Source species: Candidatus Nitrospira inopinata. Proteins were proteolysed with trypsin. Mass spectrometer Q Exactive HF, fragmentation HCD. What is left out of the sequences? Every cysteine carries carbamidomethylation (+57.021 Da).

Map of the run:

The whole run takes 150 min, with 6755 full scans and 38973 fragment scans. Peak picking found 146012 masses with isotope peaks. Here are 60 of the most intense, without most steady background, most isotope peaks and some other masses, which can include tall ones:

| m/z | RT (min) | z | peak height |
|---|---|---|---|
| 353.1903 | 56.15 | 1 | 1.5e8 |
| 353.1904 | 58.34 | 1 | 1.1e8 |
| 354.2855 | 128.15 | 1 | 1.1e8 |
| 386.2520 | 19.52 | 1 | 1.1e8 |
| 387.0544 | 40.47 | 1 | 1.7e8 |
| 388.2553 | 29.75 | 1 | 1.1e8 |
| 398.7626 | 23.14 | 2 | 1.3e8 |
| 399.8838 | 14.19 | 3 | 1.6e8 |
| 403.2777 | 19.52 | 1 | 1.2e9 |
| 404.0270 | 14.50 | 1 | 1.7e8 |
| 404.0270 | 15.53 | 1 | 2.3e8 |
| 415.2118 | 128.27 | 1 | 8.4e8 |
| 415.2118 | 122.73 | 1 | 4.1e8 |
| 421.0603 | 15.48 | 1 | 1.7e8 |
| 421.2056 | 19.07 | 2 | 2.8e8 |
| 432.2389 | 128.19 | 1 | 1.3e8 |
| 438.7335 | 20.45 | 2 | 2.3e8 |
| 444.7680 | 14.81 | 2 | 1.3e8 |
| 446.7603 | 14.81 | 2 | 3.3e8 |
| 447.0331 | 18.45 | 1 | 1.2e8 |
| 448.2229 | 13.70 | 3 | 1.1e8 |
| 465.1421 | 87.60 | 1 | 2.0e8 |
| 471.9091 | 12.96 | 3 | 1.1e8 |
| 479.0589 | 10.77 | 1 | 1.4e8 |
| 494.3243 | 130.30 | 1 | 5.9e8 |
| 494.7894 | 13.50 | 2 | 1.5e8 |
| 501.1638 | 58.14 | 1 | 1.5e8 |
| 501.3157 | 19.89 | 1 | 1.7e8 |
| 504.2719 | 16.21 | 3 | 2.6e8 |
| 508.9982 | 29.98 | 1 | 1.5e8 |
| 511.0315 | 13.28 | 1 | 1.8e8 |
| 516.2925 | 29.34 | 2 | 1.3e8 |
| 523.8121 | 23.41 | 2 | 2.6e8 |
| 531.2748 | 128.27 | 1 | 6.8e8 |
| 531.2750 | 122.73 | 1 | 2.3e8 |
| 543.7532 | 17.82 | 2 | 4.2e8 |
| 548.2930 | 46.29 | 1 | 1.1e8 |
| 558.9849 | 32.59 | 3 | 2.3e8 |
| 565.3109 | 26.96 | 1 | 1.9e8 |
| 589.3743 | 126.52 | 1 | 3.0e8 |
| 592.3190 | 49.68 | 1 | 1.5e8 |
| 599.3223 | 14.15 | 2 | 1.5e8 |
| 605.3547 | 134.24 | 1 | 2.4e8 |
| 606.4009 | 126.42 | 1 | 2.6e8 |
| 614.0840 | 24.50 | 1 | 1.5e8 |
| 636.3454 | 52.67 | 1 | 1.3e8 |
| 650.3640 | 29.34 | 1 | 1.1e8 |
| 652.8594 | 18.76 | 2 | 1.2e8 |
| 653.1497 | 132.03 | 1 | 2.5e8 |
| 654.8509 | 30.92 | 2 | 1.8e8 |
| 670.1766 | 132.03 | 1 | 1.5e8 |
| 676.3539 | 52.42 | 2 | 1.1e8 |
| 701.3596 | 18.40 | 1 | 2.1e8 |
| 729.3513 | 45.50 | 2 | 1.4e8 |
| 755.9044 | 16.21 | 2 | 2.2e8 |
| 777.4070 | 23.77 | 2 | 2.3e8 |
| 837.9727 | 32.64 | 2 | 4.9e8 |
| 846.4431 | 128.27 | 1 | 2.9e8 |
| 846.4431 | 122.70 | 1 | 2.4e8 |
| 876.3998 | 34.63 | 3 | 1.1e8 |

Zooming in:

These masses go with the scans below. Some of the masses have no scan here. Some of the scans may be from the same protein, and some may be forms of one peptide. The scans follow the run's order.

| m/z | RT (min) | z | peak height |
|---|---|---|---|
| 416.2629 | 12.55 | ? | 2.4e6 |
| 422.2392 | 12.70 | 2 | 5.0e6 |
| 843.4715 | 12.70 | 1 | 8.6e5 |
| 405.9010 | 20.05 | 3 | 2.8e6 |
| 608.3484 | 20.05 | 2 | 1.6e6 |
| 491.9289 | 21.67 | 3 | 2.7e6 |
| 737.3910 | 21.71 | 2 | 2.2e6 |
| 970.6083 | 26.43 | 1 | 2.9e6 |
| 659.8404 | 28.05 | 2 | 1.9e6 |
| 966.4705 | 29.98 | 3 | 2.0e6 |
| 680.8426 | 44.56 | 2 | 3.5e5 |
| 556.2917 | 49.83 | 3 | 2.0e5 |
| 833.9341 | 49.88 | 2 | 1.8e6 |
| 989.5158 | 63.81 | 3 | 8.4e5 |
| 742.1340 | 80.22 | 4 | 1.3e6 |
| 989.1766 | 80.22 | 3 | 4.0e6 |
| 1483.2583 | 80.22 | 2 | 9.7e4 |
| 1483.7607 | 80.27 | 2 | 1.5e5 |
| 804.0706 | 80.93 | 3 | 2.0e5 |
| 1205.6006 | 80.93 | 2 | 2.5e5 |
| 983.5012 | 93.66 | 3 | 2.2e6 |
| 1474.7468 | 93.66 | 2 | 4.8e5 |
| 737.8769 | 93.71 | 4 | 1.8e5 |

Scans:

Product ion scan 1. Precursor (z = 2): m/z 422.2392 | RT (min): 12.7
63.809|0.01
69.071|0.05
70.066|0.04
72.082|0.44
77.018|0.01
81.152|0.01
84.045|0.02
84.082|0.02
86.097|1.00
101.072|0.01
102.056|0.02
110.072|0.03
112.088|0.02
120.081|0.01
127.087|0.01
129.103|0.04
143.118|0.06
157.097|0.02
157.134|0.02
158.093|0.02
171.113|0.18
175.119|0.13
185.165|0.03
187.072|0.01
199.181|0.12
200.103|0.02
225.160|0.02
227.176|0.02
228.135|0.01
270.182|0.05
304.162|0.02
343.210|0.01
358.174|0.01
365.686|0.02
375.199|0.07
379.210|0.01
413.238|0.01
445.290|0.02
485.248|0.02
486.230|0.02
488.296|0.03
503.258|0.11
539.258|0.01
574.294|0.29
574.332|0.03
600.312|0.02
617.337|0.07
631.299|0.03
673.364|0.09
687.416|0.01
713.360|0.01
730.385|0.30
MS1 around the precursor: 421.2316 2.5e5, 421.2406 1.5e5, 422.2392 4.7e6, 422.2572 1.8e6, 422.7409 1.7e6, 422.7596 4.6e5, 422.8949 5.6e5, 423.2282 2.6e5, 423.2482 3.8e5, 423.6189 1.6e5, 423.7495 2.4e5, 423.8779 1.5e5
Peak annotations: immonium V (72.082); immonium E-H2O (84.045); immonium L/I (86.097); immonium Q (101.072); immonium E (102.056); immonium R-NH3 (112.088); int. GV-CO (129.103); a2+ (143.118); int. GV (157.097); y1-NH3+ (158.093); b2+ (171.113); y1+ (175.119); int. AQ (200.103); int. GVA (228.135); b3+ (270.182); y2+ (304.162); y3-NH3+ (358.174); y3+ (375.199); prec-H2O++ (413.238); y4-H2O+ (485.248); y4-NH3+ (486.230); y4+ (503.258); y5+ (574.294); y6+ (673.364); y7-NH3+ (713.360); y7+ (730.385)
Peptide call: IGVAQAER
Match confidence: almost certain, 99%
Other possibilities: none
Source protein: Outer membrane protein OprM (oprM, A0A0S4KS28, Candidatus Nitrospira)

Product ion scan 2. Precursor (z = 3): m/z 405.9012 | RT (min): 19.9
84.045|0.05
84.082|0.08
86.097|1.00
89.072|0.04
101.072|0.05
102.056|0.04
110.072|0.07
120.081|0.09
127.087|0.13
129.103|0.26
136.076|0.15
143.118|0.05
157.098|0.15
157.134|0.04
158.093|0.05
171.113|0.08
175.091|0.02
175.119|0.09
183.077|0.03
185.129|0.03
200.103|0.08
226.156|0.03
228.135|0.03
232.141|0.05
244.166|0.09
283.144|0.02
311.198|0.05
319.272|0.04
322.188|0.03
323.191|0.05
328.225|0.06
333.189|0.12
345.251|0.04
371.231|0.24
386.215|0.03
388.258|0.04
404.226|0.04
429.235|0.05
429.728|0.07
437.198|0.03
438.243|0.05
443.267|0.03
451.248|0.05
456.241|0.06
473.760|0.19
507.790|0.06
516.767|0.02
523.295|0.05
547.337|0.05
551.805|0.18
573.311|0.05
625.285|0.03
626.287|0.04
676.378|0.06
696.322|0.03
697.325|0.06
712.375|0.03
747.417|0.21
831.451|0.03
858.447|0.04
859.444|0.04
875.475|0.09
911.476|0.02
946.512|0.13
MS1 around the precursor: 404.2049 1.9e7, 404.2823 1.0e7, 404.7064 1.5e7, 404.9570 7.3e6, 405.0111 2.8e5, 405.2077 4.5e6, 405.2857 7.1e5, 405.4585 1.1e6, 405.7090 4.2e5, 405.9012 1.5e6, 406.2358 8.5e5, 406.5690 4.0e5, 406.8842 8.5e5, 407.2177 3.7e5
Against scan 1, this peptide measures about 372.22 Da heavier. Recurring here: that scan's b2+. Moved by the same mass: that scan's y1+ to 547.337 (y4+ here), y2+ to 676.378 (y5+ here), y3+ to 747.417 (y6+ here), y4+ to 875.475 (y7+ here), y5+ to 946.512 (y8+ here).
Peak annotations: immonium E-H2O (84.045); immonium K-NH3 (84.082); immonium L/I (86.097); immonium Q (101.072); immonium E (102.056); immonium F (120.081); y1-H2O+ (129.103); a2+ (143.118); int. GV (157.098); b2+ (171.113); int. AQ (200.103); y2-H2O+ (226.156); int. GVA (228.135); y2+ (244.166); b8-H2O++ (404.226); y7-H2O++ (429.235); y7-NH3++ (429.728); y7++ (438.243); y8++ (473.760); y9++ (523.295); y4+ (547.337); y10++ (551.805); y5+ (676.378); y6+ (747.417); y7-NH3+ (858.447); y7+ (875.475); y8+ (946.512)
Peptide call: IGVAQAERFPK
Match confidence: almost certain, 99%
Other possibilities: none
Source protein: Outer membrane protein OprM (oprM, A0A0S4KS28, Candidatus Nitrospira)

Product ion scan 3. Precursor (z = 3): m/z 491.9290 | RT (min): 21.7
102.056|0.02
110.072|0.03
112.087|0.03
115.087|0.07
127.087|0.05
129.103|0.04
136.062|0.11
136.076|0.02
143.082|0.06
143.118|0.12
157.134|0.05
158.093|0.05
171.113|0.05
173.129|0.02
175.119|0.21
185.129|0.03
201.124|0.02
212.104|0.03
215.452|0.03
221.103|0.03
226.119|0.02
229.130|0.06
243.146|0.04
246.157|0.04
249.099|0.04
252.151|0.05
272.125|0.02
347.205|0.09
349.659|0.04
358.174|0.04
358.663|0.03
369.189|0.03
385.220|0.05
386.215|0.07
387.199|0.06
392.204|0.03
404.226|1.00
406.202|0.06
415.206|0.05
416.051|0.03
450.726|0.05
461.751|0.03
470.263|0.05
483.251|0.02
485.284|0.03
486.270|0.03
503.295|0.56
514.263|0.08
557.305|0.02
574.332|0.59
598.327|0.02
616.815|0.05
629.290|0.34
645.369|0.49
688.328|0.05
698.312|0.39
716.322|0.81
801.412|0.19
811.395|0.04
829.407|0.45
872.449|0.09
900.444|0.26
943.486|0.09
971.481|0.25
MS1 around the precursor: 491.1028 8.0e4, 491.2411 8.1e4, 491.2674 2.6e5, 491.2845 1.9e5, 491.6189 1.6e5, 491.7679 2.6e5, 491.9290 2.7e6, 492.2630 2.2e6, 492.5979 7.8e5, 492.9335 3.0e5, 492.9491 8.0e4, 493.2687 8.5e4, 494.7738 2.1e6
Peak annotations: immonium E (102.056); immonium R-NH3 (112.087); int. AA-CO (115.087); int. AA (143.082); int. AV-CO (143.118); int. LA-CO (157.134); y1-NH3+ (158.093); int. AV (171.113); int. SL-CO (173.129); y1+ (175.119); int. LA (185.129); int. SL (201.124); y2-NH3+ (229.130); y5-H2O++ (243.146); y2+ (246.157); y5++ (252.151); y3+ (347.205); b6-H2O++ (349.659); b6++ (358.663); b3+ (385.220); y4-H2O+ (386.215); y4-NH3+ (387.199); y4+ (404.226); b7-H2O++ (406.202); b7++ (415.206); b8++ (450.726); y5-H2O+ (485.284); y5-NH3+ (486.270); y5+ (503.295); b4+ (514.263); y6-NH3+ (557.305); y6+ (574.332); b5+ (629.290); y7+ (645.369); a6+ (688.328); b6-H2O+ (698.312); b6+ (716.322); a7+ (801.412); b7-H2O+ (811.395); b7+ (829.407); a8+ (872.449); b8+ (900.444); y10-NH3+ (943.486); b9+ (971.481)
Peptide call: REVEDSLAAVGTAR
Match confidence: almost certain, 99%
Other possibilities: none
Source protein: Outer membrane protein OprM (oprM, A0A0S4KS28, Candidatus Nitrospira)

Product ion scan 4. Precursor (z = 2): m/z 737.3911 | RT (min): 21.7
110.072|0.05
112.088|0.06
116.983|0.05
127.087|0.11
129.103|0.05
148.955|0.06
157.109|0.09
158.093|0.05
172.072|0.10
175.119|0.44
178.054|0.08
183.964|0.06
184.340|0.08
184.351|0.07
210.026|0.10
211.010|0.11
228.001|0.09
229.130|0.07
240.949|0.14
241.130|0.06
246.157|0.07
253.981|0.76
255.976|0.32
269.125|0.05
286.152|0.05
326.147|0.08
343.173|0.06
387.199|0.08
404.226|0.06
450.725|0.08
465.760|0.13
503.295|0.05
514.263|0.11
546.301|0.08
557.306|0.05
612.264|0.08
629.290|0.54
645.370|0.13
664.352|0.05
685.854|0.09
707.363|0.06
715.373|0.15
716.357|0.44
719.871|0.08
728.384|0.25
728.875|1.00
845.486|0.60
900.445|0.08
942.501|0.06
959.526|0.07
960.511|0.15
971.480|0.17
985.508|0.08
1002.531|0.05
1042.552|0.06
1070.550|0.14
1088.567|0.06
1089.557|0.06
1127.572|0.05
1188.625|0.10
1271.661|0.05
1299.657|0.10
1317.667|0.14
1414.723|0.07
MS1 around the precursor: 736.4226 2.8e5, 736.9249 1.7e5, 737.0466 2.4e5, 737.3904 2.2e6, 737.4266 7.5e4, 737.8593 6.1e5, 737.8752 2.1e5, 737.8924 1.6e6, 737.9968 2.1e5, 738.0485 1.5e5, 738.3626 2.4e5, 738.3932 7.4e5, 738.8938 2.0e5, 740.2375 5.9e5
The same neutral mass as scan 3, at another charge and at about the same time. Shared peaks include scan 3's b8+, b8++, b9+, y1+, y2+, y4+, y5+ and y7+.
Peak annotations: immonium R-NH3 (112.088); y1-H2O+ (157.109); y1-NH3+ (158.093); y1+ (175.119); y2-NH3+ (229.130); y2+ (246.157); b2-NH3+ (269.125); b2+ (286.152); y4-NH3+ (387.199); y4+ (404.226); b8++ (450.725); y5+ (503.295); b4+ (514.263); y6-NH3+ (557.306); b5-NH3+ (612.264); b5+ (629.290); y7+ (645.370); prec-H2O++ (728.384); prec-NH3++ (728.875); y9+ (845.486); b8+ (900.445); y10-H2O+ (942.501); y10+ (960.511); b9+ (971.480); a10+ (1042.552); b10+ (1070.550); y11+ (1089.557); b11+ (1127.572); y12+ (1188.625); a13+ (1271.661); b13+ (1299.657); y13+ (1317.667)
Peptide call: REVEDSLAAVGTAR
Match confidence: almost certain, 99%
Other possibilities: none
Source protein: Outer membrane protein OprM (oprM, A0A0S4KS28, Candidatus Nitrospira)

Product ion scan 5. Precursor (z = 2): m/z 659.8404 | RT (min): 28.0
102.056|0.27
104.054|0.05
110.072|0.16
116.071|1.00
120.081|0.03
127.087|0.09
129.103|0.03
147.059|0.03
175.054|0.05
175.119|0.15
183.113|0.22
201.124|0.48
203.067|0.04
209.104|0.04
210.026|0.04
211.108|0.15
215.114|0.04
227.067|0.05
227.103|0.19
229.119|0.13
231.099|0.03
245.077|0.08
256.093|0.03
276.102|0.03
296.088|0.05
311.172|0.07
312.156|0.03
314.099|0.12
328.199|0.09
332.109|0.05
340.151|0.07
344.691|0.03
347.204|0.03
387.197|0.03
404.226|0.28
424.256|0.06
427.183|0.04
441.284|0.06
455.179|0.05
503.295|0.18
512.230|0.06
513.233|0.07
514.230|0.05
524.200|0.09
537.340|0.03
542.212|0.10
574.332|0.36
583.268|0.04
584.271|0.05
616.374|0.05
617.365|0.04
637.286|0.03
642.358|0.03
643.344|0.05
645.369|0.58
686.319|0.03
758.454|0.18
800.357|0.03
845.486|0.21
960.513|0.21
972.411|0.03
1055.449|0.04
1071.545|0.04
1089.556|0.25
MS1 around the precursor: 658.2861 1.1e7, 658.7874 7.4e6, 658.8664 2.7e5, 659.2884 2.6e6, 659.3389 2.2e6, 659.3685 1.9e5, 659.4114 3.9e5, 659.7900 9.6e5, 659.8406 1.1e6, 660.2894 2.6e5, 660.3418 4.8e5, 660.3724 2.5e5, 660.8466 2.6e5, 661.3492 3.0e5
Peak annotations: a1+ (102.056); y1+ (175.119); a2+ (201.124); int. DS (203.067); b2-H2O+ (211.108); int. ED-H2O (227.067); b2+ (229.119); int. ED (245.077); int. EDS-H2O (314.099); int. EDS (332.109); b3-H2O+ (340.151); y3+ (347.204); y4-NH3+ (387.197); y4+ (404.226); b4-H2O+ (455.179); y5+ (503.295); b5-H2O+ (542.212); y6+ (574.332); y7+ (645.369); y8+ (758.454); y9+ (845.486); y10+ (960.513); y11-H2O+ (1071.545); y11+ (1089.556)
Peptide call: EVEDSLAAVGTAR picked at isotope +1
Match confidence: almost certain, 99%
Other possibilities: none
Source protein: Outer membrane protein OprM (oprM, A0A0S4KS28, Candidatus Nitrospira)

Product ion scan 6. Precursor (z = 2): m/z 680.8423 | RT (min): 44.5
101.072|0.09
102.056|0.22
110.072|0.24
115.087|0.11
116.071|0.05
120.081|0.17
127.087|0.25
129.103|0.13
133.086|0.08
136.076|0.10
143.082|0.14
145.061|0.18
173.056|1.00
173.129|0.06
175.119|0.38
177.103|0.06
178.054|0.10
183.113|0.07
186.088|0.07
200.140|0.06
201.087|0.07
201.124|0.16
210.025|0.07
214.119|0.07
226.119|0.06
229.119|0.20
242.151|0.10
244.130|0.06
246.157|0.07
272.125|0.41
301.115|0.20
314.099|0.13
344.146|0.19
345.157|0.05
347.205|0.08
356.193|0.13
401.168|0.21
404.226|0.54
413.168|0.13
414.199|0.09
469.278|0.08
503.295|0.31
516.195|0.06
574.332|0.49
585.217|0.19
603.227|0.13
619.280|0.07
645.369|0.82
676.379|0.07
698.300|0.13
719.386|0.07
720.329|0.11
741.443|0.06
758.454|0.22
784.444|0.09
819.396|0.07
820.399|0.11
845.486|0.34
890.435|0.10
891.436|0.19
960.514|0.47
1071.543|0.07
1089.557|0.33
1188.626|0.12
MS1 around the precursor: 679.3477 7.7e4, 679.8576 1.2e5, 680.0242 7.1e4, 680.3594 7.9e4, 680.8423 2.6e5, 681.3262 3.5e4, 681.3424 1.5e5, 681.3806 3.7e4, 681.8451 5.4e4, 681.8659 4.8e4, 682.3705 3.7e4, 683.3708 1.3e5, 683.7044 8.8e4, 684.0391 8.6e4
Against scan 3, the neutral mass is about 113.10 Da lighter. Shared peaks include that scan's y1+, y2+, y3+, y4+, y5+, y6+ and y7+. Shifted by that mass: that scan's b3+ to 272.125 (b2+ here), b4+ to 401.168 (b3+ here), b5+ to 516.195 (b4+ here), b6+ to 603.227 (b5+ here).
Peak annotations: immonium E (102.056); int. AA-CO (115.087); int. AA (143.082); a1+ (145.061); b1+ (173.056); int. SL-CO (173.129); y1+ (175.119); int. SL-H2O (183.113); int. SL (201.124); int. VE (229.119); int. AAV (242.151); a2+ (244.130); y2+ (246.157); b2+ (272.125); int. VED (344.146); y3+ (347.205); b3+ (401.168); y4+ (404.226); y5+ (503.295); b4+ (516.195); y6+ (574.332); b5-H2O+ (585.217); b5+ (603.227); y7+ (645.369); b6-H2O+ (698.300); y8+ (758.454); y9+ (845.486); y10+ (960.514); y11-H2O+ (1071.543); y11+ (1089.557); y12+ (1188.626)
Peptide call: (carb)-EVEDSLAAVGTAR
Match confidence: highly likely, 90%
Other possibilities: none
Source protein: Outer membrane protein OprM (oprM, A0A0S4KS28, Candidatus Nitrospira)

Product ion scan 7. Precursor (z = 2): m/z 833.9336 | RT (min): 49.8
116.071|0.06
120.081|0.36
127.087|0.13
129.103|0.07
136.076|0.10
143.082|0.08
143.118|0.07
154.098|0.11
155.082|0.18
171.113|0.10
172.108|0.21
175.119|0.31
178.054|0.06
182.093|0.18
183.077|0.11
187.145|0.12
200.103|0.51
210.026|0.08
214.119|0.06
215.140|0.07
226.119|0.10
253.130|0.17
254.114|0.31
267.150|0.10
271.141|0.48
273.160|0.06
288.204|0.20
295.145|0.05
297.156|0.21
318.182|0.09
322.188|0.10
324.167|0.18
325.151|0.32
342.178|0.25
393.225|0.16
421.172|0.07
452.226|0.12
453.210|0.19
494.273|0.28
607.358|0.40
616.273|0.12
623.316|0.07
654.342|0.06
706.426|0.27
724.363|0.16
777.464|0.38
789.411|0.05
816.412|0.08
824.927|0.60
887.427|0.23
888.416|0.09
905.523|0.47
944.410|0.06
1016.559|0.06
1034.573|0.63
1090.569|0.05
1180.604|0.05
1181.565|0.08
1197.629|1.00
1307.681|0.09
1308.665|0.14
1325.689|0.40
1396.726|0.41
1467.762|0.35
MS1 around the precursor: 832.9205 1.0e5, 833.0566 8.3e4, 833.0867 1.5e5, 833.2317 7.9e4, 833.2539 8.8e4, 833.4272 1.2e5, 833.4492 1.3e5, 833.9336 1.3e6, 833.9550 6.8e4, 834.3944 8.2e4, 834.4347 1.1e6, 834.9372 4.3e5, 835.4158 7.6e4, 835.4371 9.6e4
Peak annotations: immonium F (120.081); immonium Y (136.076); int. AA (143.082); int. AV-CO (143.118); int. AV (171.113); a2+ (172.108); y1+ (175.119); b2-H2O+ (182.093); b2-NH3+ (183.077); int. LT-CO (187.145); b2+ (200.103); int. AAA (214.119); int. LT (215.140); b3-H2O+ (253.130); b3-NH3+ (254.114); b3+ (271.141); y2+ (322.188); b4-H2O+ (324.167); b4-NH3+ (325.151); b4+ (342.178); y3+ (393.225); int. QYE (421.172); b5-H2O+ (452.226); b5-NH3+ (453.210); y4+ (494.273); y5+ (607.358); b6-NH3+ (616.273); y11-H2O++ (654.342); y6+ (706.426); y7+ (777.464); prec-H2O++ (824.927); y8+ (905.523); b9-NH3+ (944.410); y9-H2O+ (1016.559); y9+ (1034.573); y10-NH3+ (1180.604); y10+ (1197.629); y11-H2O+ (1307.681); y11-NH3+ (1308.665); y11+ (1325.689); y12+ (1396.726); y13+ (1467.762)
Peptide call: QAAAQYEQAVLTAFR
Match confidence: almost certain, 99%
Other possibilities: none
Source protein: Outer membrane protein OprM (oprM, A0A0S4KS28, Candidatus Nitrospira)

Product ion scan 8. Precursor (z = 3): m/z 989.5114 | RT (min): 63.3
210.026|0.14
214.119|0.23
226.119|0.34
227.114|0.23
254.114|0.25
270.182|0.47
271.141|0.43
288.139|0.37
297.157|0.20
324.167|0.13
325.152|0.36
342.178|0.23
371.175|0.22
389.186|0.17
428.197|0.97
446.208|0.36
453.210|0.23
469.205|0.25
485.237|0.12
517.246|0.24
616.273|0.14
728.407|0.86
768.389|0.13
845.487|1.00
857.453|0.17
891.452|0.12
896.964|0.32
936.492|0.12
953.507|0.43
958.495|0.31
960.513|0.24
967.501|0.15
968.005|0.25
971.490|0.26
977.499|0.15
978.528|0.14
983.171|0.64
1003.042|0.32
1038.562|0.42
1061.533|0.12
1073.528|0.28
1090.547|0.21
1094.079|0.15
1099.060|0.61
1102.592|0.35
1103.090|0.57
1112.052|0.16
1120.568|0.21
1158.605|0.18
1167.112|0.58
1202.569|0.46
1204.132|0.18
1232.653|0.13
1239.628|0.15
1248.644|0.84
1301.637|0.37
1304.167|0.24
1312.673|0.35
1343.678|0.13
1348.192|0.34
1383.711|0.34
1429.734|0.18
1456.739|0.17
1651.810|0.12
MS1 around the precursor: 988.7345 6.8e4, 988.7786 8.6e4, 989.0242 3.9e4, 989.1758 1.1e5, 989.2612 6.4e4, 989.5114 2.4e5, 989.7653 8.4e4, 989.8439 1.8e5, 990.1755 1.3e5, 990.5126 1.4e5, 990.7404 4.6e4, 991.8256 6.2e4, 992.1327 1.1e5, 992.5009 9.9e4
Peak annotations: int. AAA (214.119); b3-NH3+ (254.114); b3+ (271.141); b4-H2O+ (324.167); b4-NH3+ (325.152); b4+ (342.178); b5-NH3+ (453.210); b6-NH3+ (616.273); y9+ (845.487); y17++ (896.964); y18++ (953.507); y10+ (960.513); prec-H2O+++ (983.171); y19++ (1003.042); y20++ (1038.562); y21-NH3++ (1094.079); y21++ (1102.592); y21++ 13C (1103.090); y22-NH3++ (1158.605); y22++ (1167.112); y23-H2O++ (1239.628); y23++ (1248.644); b25-NH3++ (1301.637); y24-NH3++ (1304.167); y24++ (1312.673); y25++ (1348.192); y26++ (1383.711); y14-NH3+ (1456.739)
Peptide call: QAAAQYEQAVLTAFREVEDSLAAVGTAR picked at isotope +1
Match confidence: highly likely, 90%
Other possibilities: none
Source protein: Outer membrane protein OprM (oprM, A0A0S4KS28, Candidatus Nitrospira)

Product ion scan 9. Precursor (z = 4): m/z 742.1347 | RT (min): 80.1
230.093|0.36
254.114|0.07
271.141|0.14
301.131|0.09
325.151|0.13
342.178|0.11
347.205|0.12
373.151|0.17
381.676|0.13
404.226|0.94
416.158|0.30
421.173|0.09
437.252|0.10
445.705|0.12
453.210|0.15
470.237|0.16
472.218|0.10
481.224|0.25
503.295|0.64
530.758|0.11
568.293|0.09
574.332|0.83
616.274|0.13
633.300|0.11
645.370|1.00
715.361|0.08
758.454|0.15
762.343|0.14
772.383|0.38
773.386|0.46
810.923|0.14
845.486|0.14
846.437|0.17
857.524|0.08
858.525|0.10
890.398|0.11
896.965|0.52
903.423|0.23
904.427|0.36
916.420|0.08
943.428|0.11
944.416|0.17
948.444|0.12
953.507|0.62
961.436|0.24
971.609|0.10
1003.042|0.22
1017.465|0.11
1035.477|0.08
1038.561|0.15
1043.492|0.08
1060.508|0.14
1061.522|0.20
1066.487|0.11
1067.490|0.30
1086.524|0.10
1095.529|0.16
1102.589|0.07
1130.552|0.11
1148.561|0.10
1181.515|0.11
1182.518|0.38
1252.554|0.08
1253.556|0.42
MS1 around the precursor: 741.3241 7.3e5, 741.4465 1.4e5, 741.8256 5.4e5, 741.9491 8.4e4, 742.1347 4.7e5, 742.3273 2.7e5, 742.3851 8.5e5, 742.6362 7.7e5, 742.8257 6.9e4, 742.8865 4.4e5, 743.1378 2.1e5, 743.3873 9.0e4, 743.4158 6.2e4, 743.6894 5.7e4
Against scan 4, this peptide measures about 1491.74 Da heavier. Shared peaks include scan 4's y4+, y5+, y7+ and y9+.
Peak annotations: b3-NH3+ (254.114); b3+ (271.141); b4-NH3+ (325.151); b4+ (342.178); y3+ (347.205); y4+ (404.226); int. QYE (421.173); b5-NH3+ (453.210); b5+ (470.237); y5+ (503.295); y6+ (574.332); b6-NH3+ (616.274); b6+ (633.300); y7+ (645.370); y8+ (758.454); b7+ (762.343); y15++ (810.923); y9+ (845.486); y16++ (846.437); b8+ (890.398); y17++ (896.965); b9-H2O+ (943.428); b9-NH3+ (944.416); y18++ (953.507); b9+ (961.436); y19++ (1003.042); y20++ (1038.561); b10+ (1060.508); b20-H2O++ (1095.529); y21++ (1102.589)
Peptide call: QAAAQYEQAVLTAFREVEDSLAAVGTAR
Match confidence: almost certain, 99%
Other possibilities: none
Source protein: Outer membrane protein OprM (oprM, A0A0S4KS28, Candidatus Nitrospira)

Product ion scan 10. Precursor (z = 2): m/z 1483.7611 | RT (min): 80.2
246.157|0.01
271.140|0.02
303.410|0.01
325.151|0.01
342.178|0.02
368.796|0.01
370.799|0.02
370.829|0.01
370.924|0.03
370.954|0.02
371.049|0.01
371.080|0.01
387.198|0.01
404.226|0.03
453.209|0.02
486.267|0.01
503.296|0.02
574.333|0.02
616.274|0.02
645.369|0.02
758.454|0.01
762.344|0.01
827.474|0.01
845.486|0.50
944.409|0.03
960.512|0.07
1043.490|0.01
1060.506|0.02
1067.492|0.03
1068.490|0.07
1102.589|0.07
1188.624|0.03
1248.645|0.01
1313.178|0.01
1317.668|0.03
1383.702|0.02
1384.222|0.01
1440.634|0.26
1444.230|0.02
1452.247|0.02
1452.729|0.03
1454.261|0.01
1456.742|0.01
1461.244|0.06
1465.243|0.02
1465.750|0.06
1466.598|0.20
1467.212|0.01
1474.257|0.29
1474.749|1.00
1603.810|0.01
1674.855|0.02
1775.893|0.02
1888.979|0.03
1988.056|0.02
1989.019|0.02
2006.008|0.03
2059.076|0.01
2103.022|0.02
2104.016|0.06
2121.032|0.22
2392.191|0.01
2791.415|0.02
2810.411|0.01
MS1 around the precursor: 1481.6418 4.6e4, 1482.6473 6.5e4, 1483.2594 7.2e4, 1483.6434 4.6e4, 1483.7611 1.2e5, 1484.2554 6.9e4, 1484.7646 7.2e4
Peak annotations: y2+ (246.157); b3+ (271.140); b4-NH3+ (325.151); b4+ (342.178); y4-NH3+ (387.198); y4+ (404.226); b5-NH3+ (453.209); y5-NH3+ (486.267); y5+ (503.296); y6+ (574.333); b6-NH3+ (616.274); y7+ (645.369); y8+ (758.454); b7+ (762.344); y9-H2O+ (827.474); y9+ (845.486); b9-NH3+ (944.409); y10+ (960.512); b10-NH3+ (1043.490); b10+ (1060.506); y21++ (1102.589); y12+ (1188.624); y23++ (1248.645); y13+ (1317.668); y26++ (1383.702); y14-NH3+ (1456.742); prec-H2O++ (1474.257); prec-NH3++ (1474.749); y15-NH3+ (1603.810); y16-NH3+ (1674.855); y17-NH3+ (1775.893); y18-NH3+ (1888.979); y19-NH3+ (1988.056); b18+ (2006.008); y20-NH3+ (2059.076); b19-H2O+ (2103.022); b19-NH3+ (2104.016); b19+ (2121.032); b22+ (2392.191); b27+ (2791.415)
Peptide call: QAAAQYEQAVLTAFREVEDSLAAVGTAR picked at isotope +1
Match confidence: almost certain, 99%
Other possibilities: none
Source protein: Outer membrane protein OprM (oprM, A0A0S4KS28, Candidatus Nitrospira)

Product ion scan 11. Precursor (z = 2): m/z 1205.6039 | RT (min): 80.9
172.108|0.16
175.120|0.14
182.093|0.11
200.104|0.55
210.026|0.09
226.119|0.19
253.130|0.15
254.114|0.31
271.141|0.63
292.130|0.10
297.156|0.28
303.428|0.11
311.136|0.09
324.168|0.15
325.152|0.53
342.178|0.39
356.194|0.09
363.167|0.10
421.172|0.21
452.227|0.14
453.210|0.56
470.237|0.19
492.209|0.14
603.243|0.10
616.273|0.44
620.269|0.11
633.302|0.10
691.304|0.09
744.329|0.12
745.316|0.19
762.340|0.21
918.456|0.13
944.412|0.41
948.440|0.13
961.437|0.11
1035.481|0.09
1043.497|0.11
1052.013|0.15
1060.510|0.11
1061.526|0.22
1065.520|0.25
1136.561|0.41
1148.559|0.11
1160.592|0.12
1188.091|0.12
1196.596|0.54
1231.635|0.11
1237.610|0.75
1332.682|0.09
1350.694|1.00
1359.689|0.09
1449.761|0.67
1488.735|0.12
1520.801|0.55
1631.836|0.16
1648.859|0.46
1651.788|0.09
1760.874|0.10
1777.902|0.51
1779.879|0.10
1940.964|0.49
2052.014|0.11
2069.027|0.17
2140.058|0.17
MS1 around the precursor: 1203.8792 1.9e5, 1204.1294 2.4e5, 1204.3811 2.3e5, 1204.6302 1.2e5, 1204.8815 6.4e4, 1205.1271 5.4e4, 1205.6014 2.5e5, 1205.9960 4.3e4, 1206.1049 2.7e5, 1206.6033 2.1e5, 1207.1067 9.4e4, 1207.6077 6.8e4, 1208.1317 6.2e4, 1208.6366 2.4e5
Relative to scan 9, the neutral mass is about 555.32 Da lighter. Shared peaks include that scan's b3+, b4+, b5+, b6+, b7+, b9+ and b10+.
Peak annotations: a2+ (172.108); b2-H2O+ (182.093); b2+ (200.104); b3-H2O+ (253.130); b3-NH3+ (254.114); b3+ (271.141); int. QY (292.130); b4-H2O+ (324.168); b4-NH3+ (325.152); b4+ (342.178); int. AQY (363.167); int. QYE (421.172); b5-H2O+ (452.227); b5-NH3+ (453.210); b5+ (470.237); int. AQYE (492.209); b6-NH3+ (616.273); b6+ (633.302); b7-H2O+ (744.329); b7-NH3+ (745.316); b7+ (762.340); y8+ (918.456); b9-NH3+ (944.412); b9+ (961.437); b19-H2O++ (1052.013); b10+ (1060.510); y19-H2O++ (1061.526); y9+ (1065.520); y10+ (1136.561); prec-H2O++ (1196.596); y11+ (1237.610); y12-H2O+ (1332.682); y12+ (1350.694); y13+ (1449.761); y14+ (1520.801); b15-NH3+ (1631.836); b15+ (1648.859); b16-NH3+ (1760.874); b16+ (1777.902); y17+ (1940.964); y18-NH3+ (2052.014); y18+ (2069.027); y19+ (2140.058)
Peptide call: QAAAQYEQAVLTAFREVEDSLA
Match confidence: almost certain, 99%
Other possibilities: none
Source protein: Outer membrane protein OprM (oprM, A0A0S4KS28, Candidatus Nitrospira)

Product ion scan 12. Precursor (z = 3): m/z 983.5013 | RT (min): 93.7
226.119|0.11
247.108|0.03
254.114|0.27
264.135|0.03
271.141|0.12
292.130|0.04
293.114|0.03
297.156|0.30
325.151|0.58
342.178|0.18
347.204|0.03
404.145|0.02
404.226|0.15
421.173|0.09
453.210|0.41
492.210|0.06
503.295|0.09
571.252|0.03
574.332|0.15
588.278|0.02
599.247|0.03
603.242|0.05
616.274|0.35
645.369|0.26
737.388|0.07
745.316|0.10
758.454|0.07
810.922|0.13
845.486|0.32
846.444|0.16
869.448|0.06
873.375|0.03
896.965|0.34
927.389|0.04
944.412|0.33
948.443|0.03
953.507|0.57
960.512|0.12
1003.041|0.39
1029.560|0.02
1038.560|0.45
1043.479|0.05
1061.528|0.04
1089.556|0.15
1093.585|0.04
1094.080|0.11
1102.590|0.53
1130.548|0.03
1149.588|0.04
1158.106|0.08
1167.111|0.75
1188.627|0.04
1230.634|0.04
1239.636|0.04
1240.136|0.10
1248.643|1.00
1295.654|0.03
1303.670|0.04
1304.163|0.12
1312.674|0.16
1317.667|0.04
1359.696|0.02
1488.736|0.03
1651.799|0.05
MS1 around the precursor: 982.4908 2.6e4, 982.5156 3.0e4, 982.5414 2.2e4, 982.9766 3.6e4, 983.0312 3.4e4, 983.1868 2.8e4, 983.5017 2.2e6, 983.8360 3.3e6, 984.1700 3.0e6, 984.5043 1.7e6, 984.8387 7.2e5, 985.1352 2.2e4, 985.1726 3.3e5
Against scan 9, this peptide measures about 17.03 Da lighter. Shared peaks include scan 9's y9+, y15++, y16++, y17++, y18++, y19++, y20++ and y21++. Moved by the same mass: that scan's b3+ to 254.114, b4+ to 325.151, b5+ to 453.210, b6+ to 616.274, b7+ to 745.316.
Peak annotations: a3+ (226.119); b3+ (254.114); int. QY-CO (264.135); int. AAQ (271.141); int. QY (292.130); int. YE (293.114); a4+ (297.156); b4+ (325.151); int. AAAQ (342.178); y3+ (347.204); y4+ (404.226); int. QYE (421.173); b5+ (453.210); int. AQYE (492.210); y5+ (503.295); y6+ (574.332); a6+ (588.278); b6-NH3+ (599.247); b6+ (616.274); y7+ (645.369); y14++ (737.388); b7+ (745.316); y8+ (758.454); y15++ (810.922); y9+ (845.486); y16++ (846.444); b8+ (873.375); y17++ (896.965); b9-NH3+ (927.389); b9+ (944.412); y18++ (953.507); y10+ (960.512); y19++ (1003.041); y20-H2O++ (1029.560); y20++ (1038.560); b10+ (1043.479); y11+ (1089.556); y21-H2O++ (1093.585); y21-NH3++ (1094.080); y21++ (1102.590); y22-H2O++ (1158.106); y22++ (1167.111); y12+ (1188.627); y23-H2O++ (1239.636); y23-NH3++ (1240.136); y23++ (1248.643); y24-H2O++ (1303.670); y24-NH3++ (1304.163); y24++ (1312.674); y13+ (1317.667)
Peptide call: (pyro)-QAAAQYEQAVLTAFREVEDSLAAVGTAR
Match confidence: almost certain, 99%
Other possibilities: none
Source protein: Outer membrane protein OprM (oprM, A0A0S4KS28, Candidatus Nitrospira)

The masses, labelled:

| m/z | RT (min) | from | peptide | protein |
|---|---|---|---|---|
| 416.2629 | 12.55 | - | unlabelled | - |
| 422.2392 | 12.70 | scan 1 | IGVAQAER | oprM |
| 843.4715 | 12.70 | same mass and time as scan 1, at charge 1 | IGVAQAER | oprM |
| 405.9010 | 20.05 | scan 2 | IGVAQAERFPK | oprM |
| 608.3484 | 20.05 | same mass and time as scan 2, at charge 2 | IGVAQAERFPK | oprM |
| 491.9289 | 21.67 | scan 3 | REVEDSLAAVGTAR | oprM |
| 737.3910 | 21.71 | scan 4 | REVEDSLAAVGTAR | oprM |
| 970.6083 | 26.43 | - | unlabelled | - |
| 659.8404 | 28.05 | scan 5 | EVEDSLAAVGTAR picked at isotope +1 | oprM |
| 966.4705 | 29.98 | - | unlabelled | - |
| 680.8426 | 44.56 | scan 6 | (carb)-EVEDSLAAVGTAR | oprM |
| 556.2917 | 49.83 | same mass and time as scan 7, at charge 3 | QAAAQYEQAVLTAFR | oprM |
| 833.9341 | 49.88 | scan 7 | QAAAQYEQAVLTAFR | oprM |
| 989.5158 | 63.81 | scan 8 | QAAAQYEQAVLTAFREVEDSLAAVGTAR picked at isotope +1 | oprM |
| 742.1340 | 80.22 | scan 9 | QAAAQYEQAVLTAFREVEDSLAAVGTAR | oprM |
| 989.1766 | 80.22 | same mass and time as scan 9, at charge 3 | QAAAQYEQAVLTAFREVEDSLAAVGTAR | oprM |
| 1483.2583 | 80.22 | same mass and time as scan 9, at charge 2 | QAAAQYEQAVLTAFREVEDSLAAVGTAR | oprM |
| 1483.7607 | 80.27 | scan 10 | QAAAQYEQAVLTAFREVEDSLAAVGTAR picked at isotope +1 | oprM |
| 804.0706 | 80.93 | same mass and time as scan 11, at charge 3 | QAAAQYEQAVLTAFREVEDSLA | oprM |
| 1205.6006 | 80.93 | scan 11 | QAAAQYEQAVLTAFREVEDSLA | oprM |
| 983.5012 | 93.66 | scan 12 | (pyro)-QAAAQYEQAVLTAFREVEDSLAAVGTAR | oprM |
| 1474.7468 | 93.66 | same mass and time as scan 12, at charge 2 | (pyro)-QAAAQYEQAVLTAFREVEDSLAAVGTAR | oprM |
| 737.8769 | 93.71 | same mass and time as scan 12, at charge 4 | (pyro)-QAAAQYEQAVLTAFREVEDSLAAVGTAR | oprM |

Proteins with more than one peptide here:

- Scans 1, 2, 3, 4, 5, 6, 7, 8, 9, 10, 11 and 12: 7 peptides of Outer membrane protein OprM (oprM, A0A0S4KS28, Candidatus Nitrospira). These scans cover residues 296-306 and 360-387 of its 472 residues.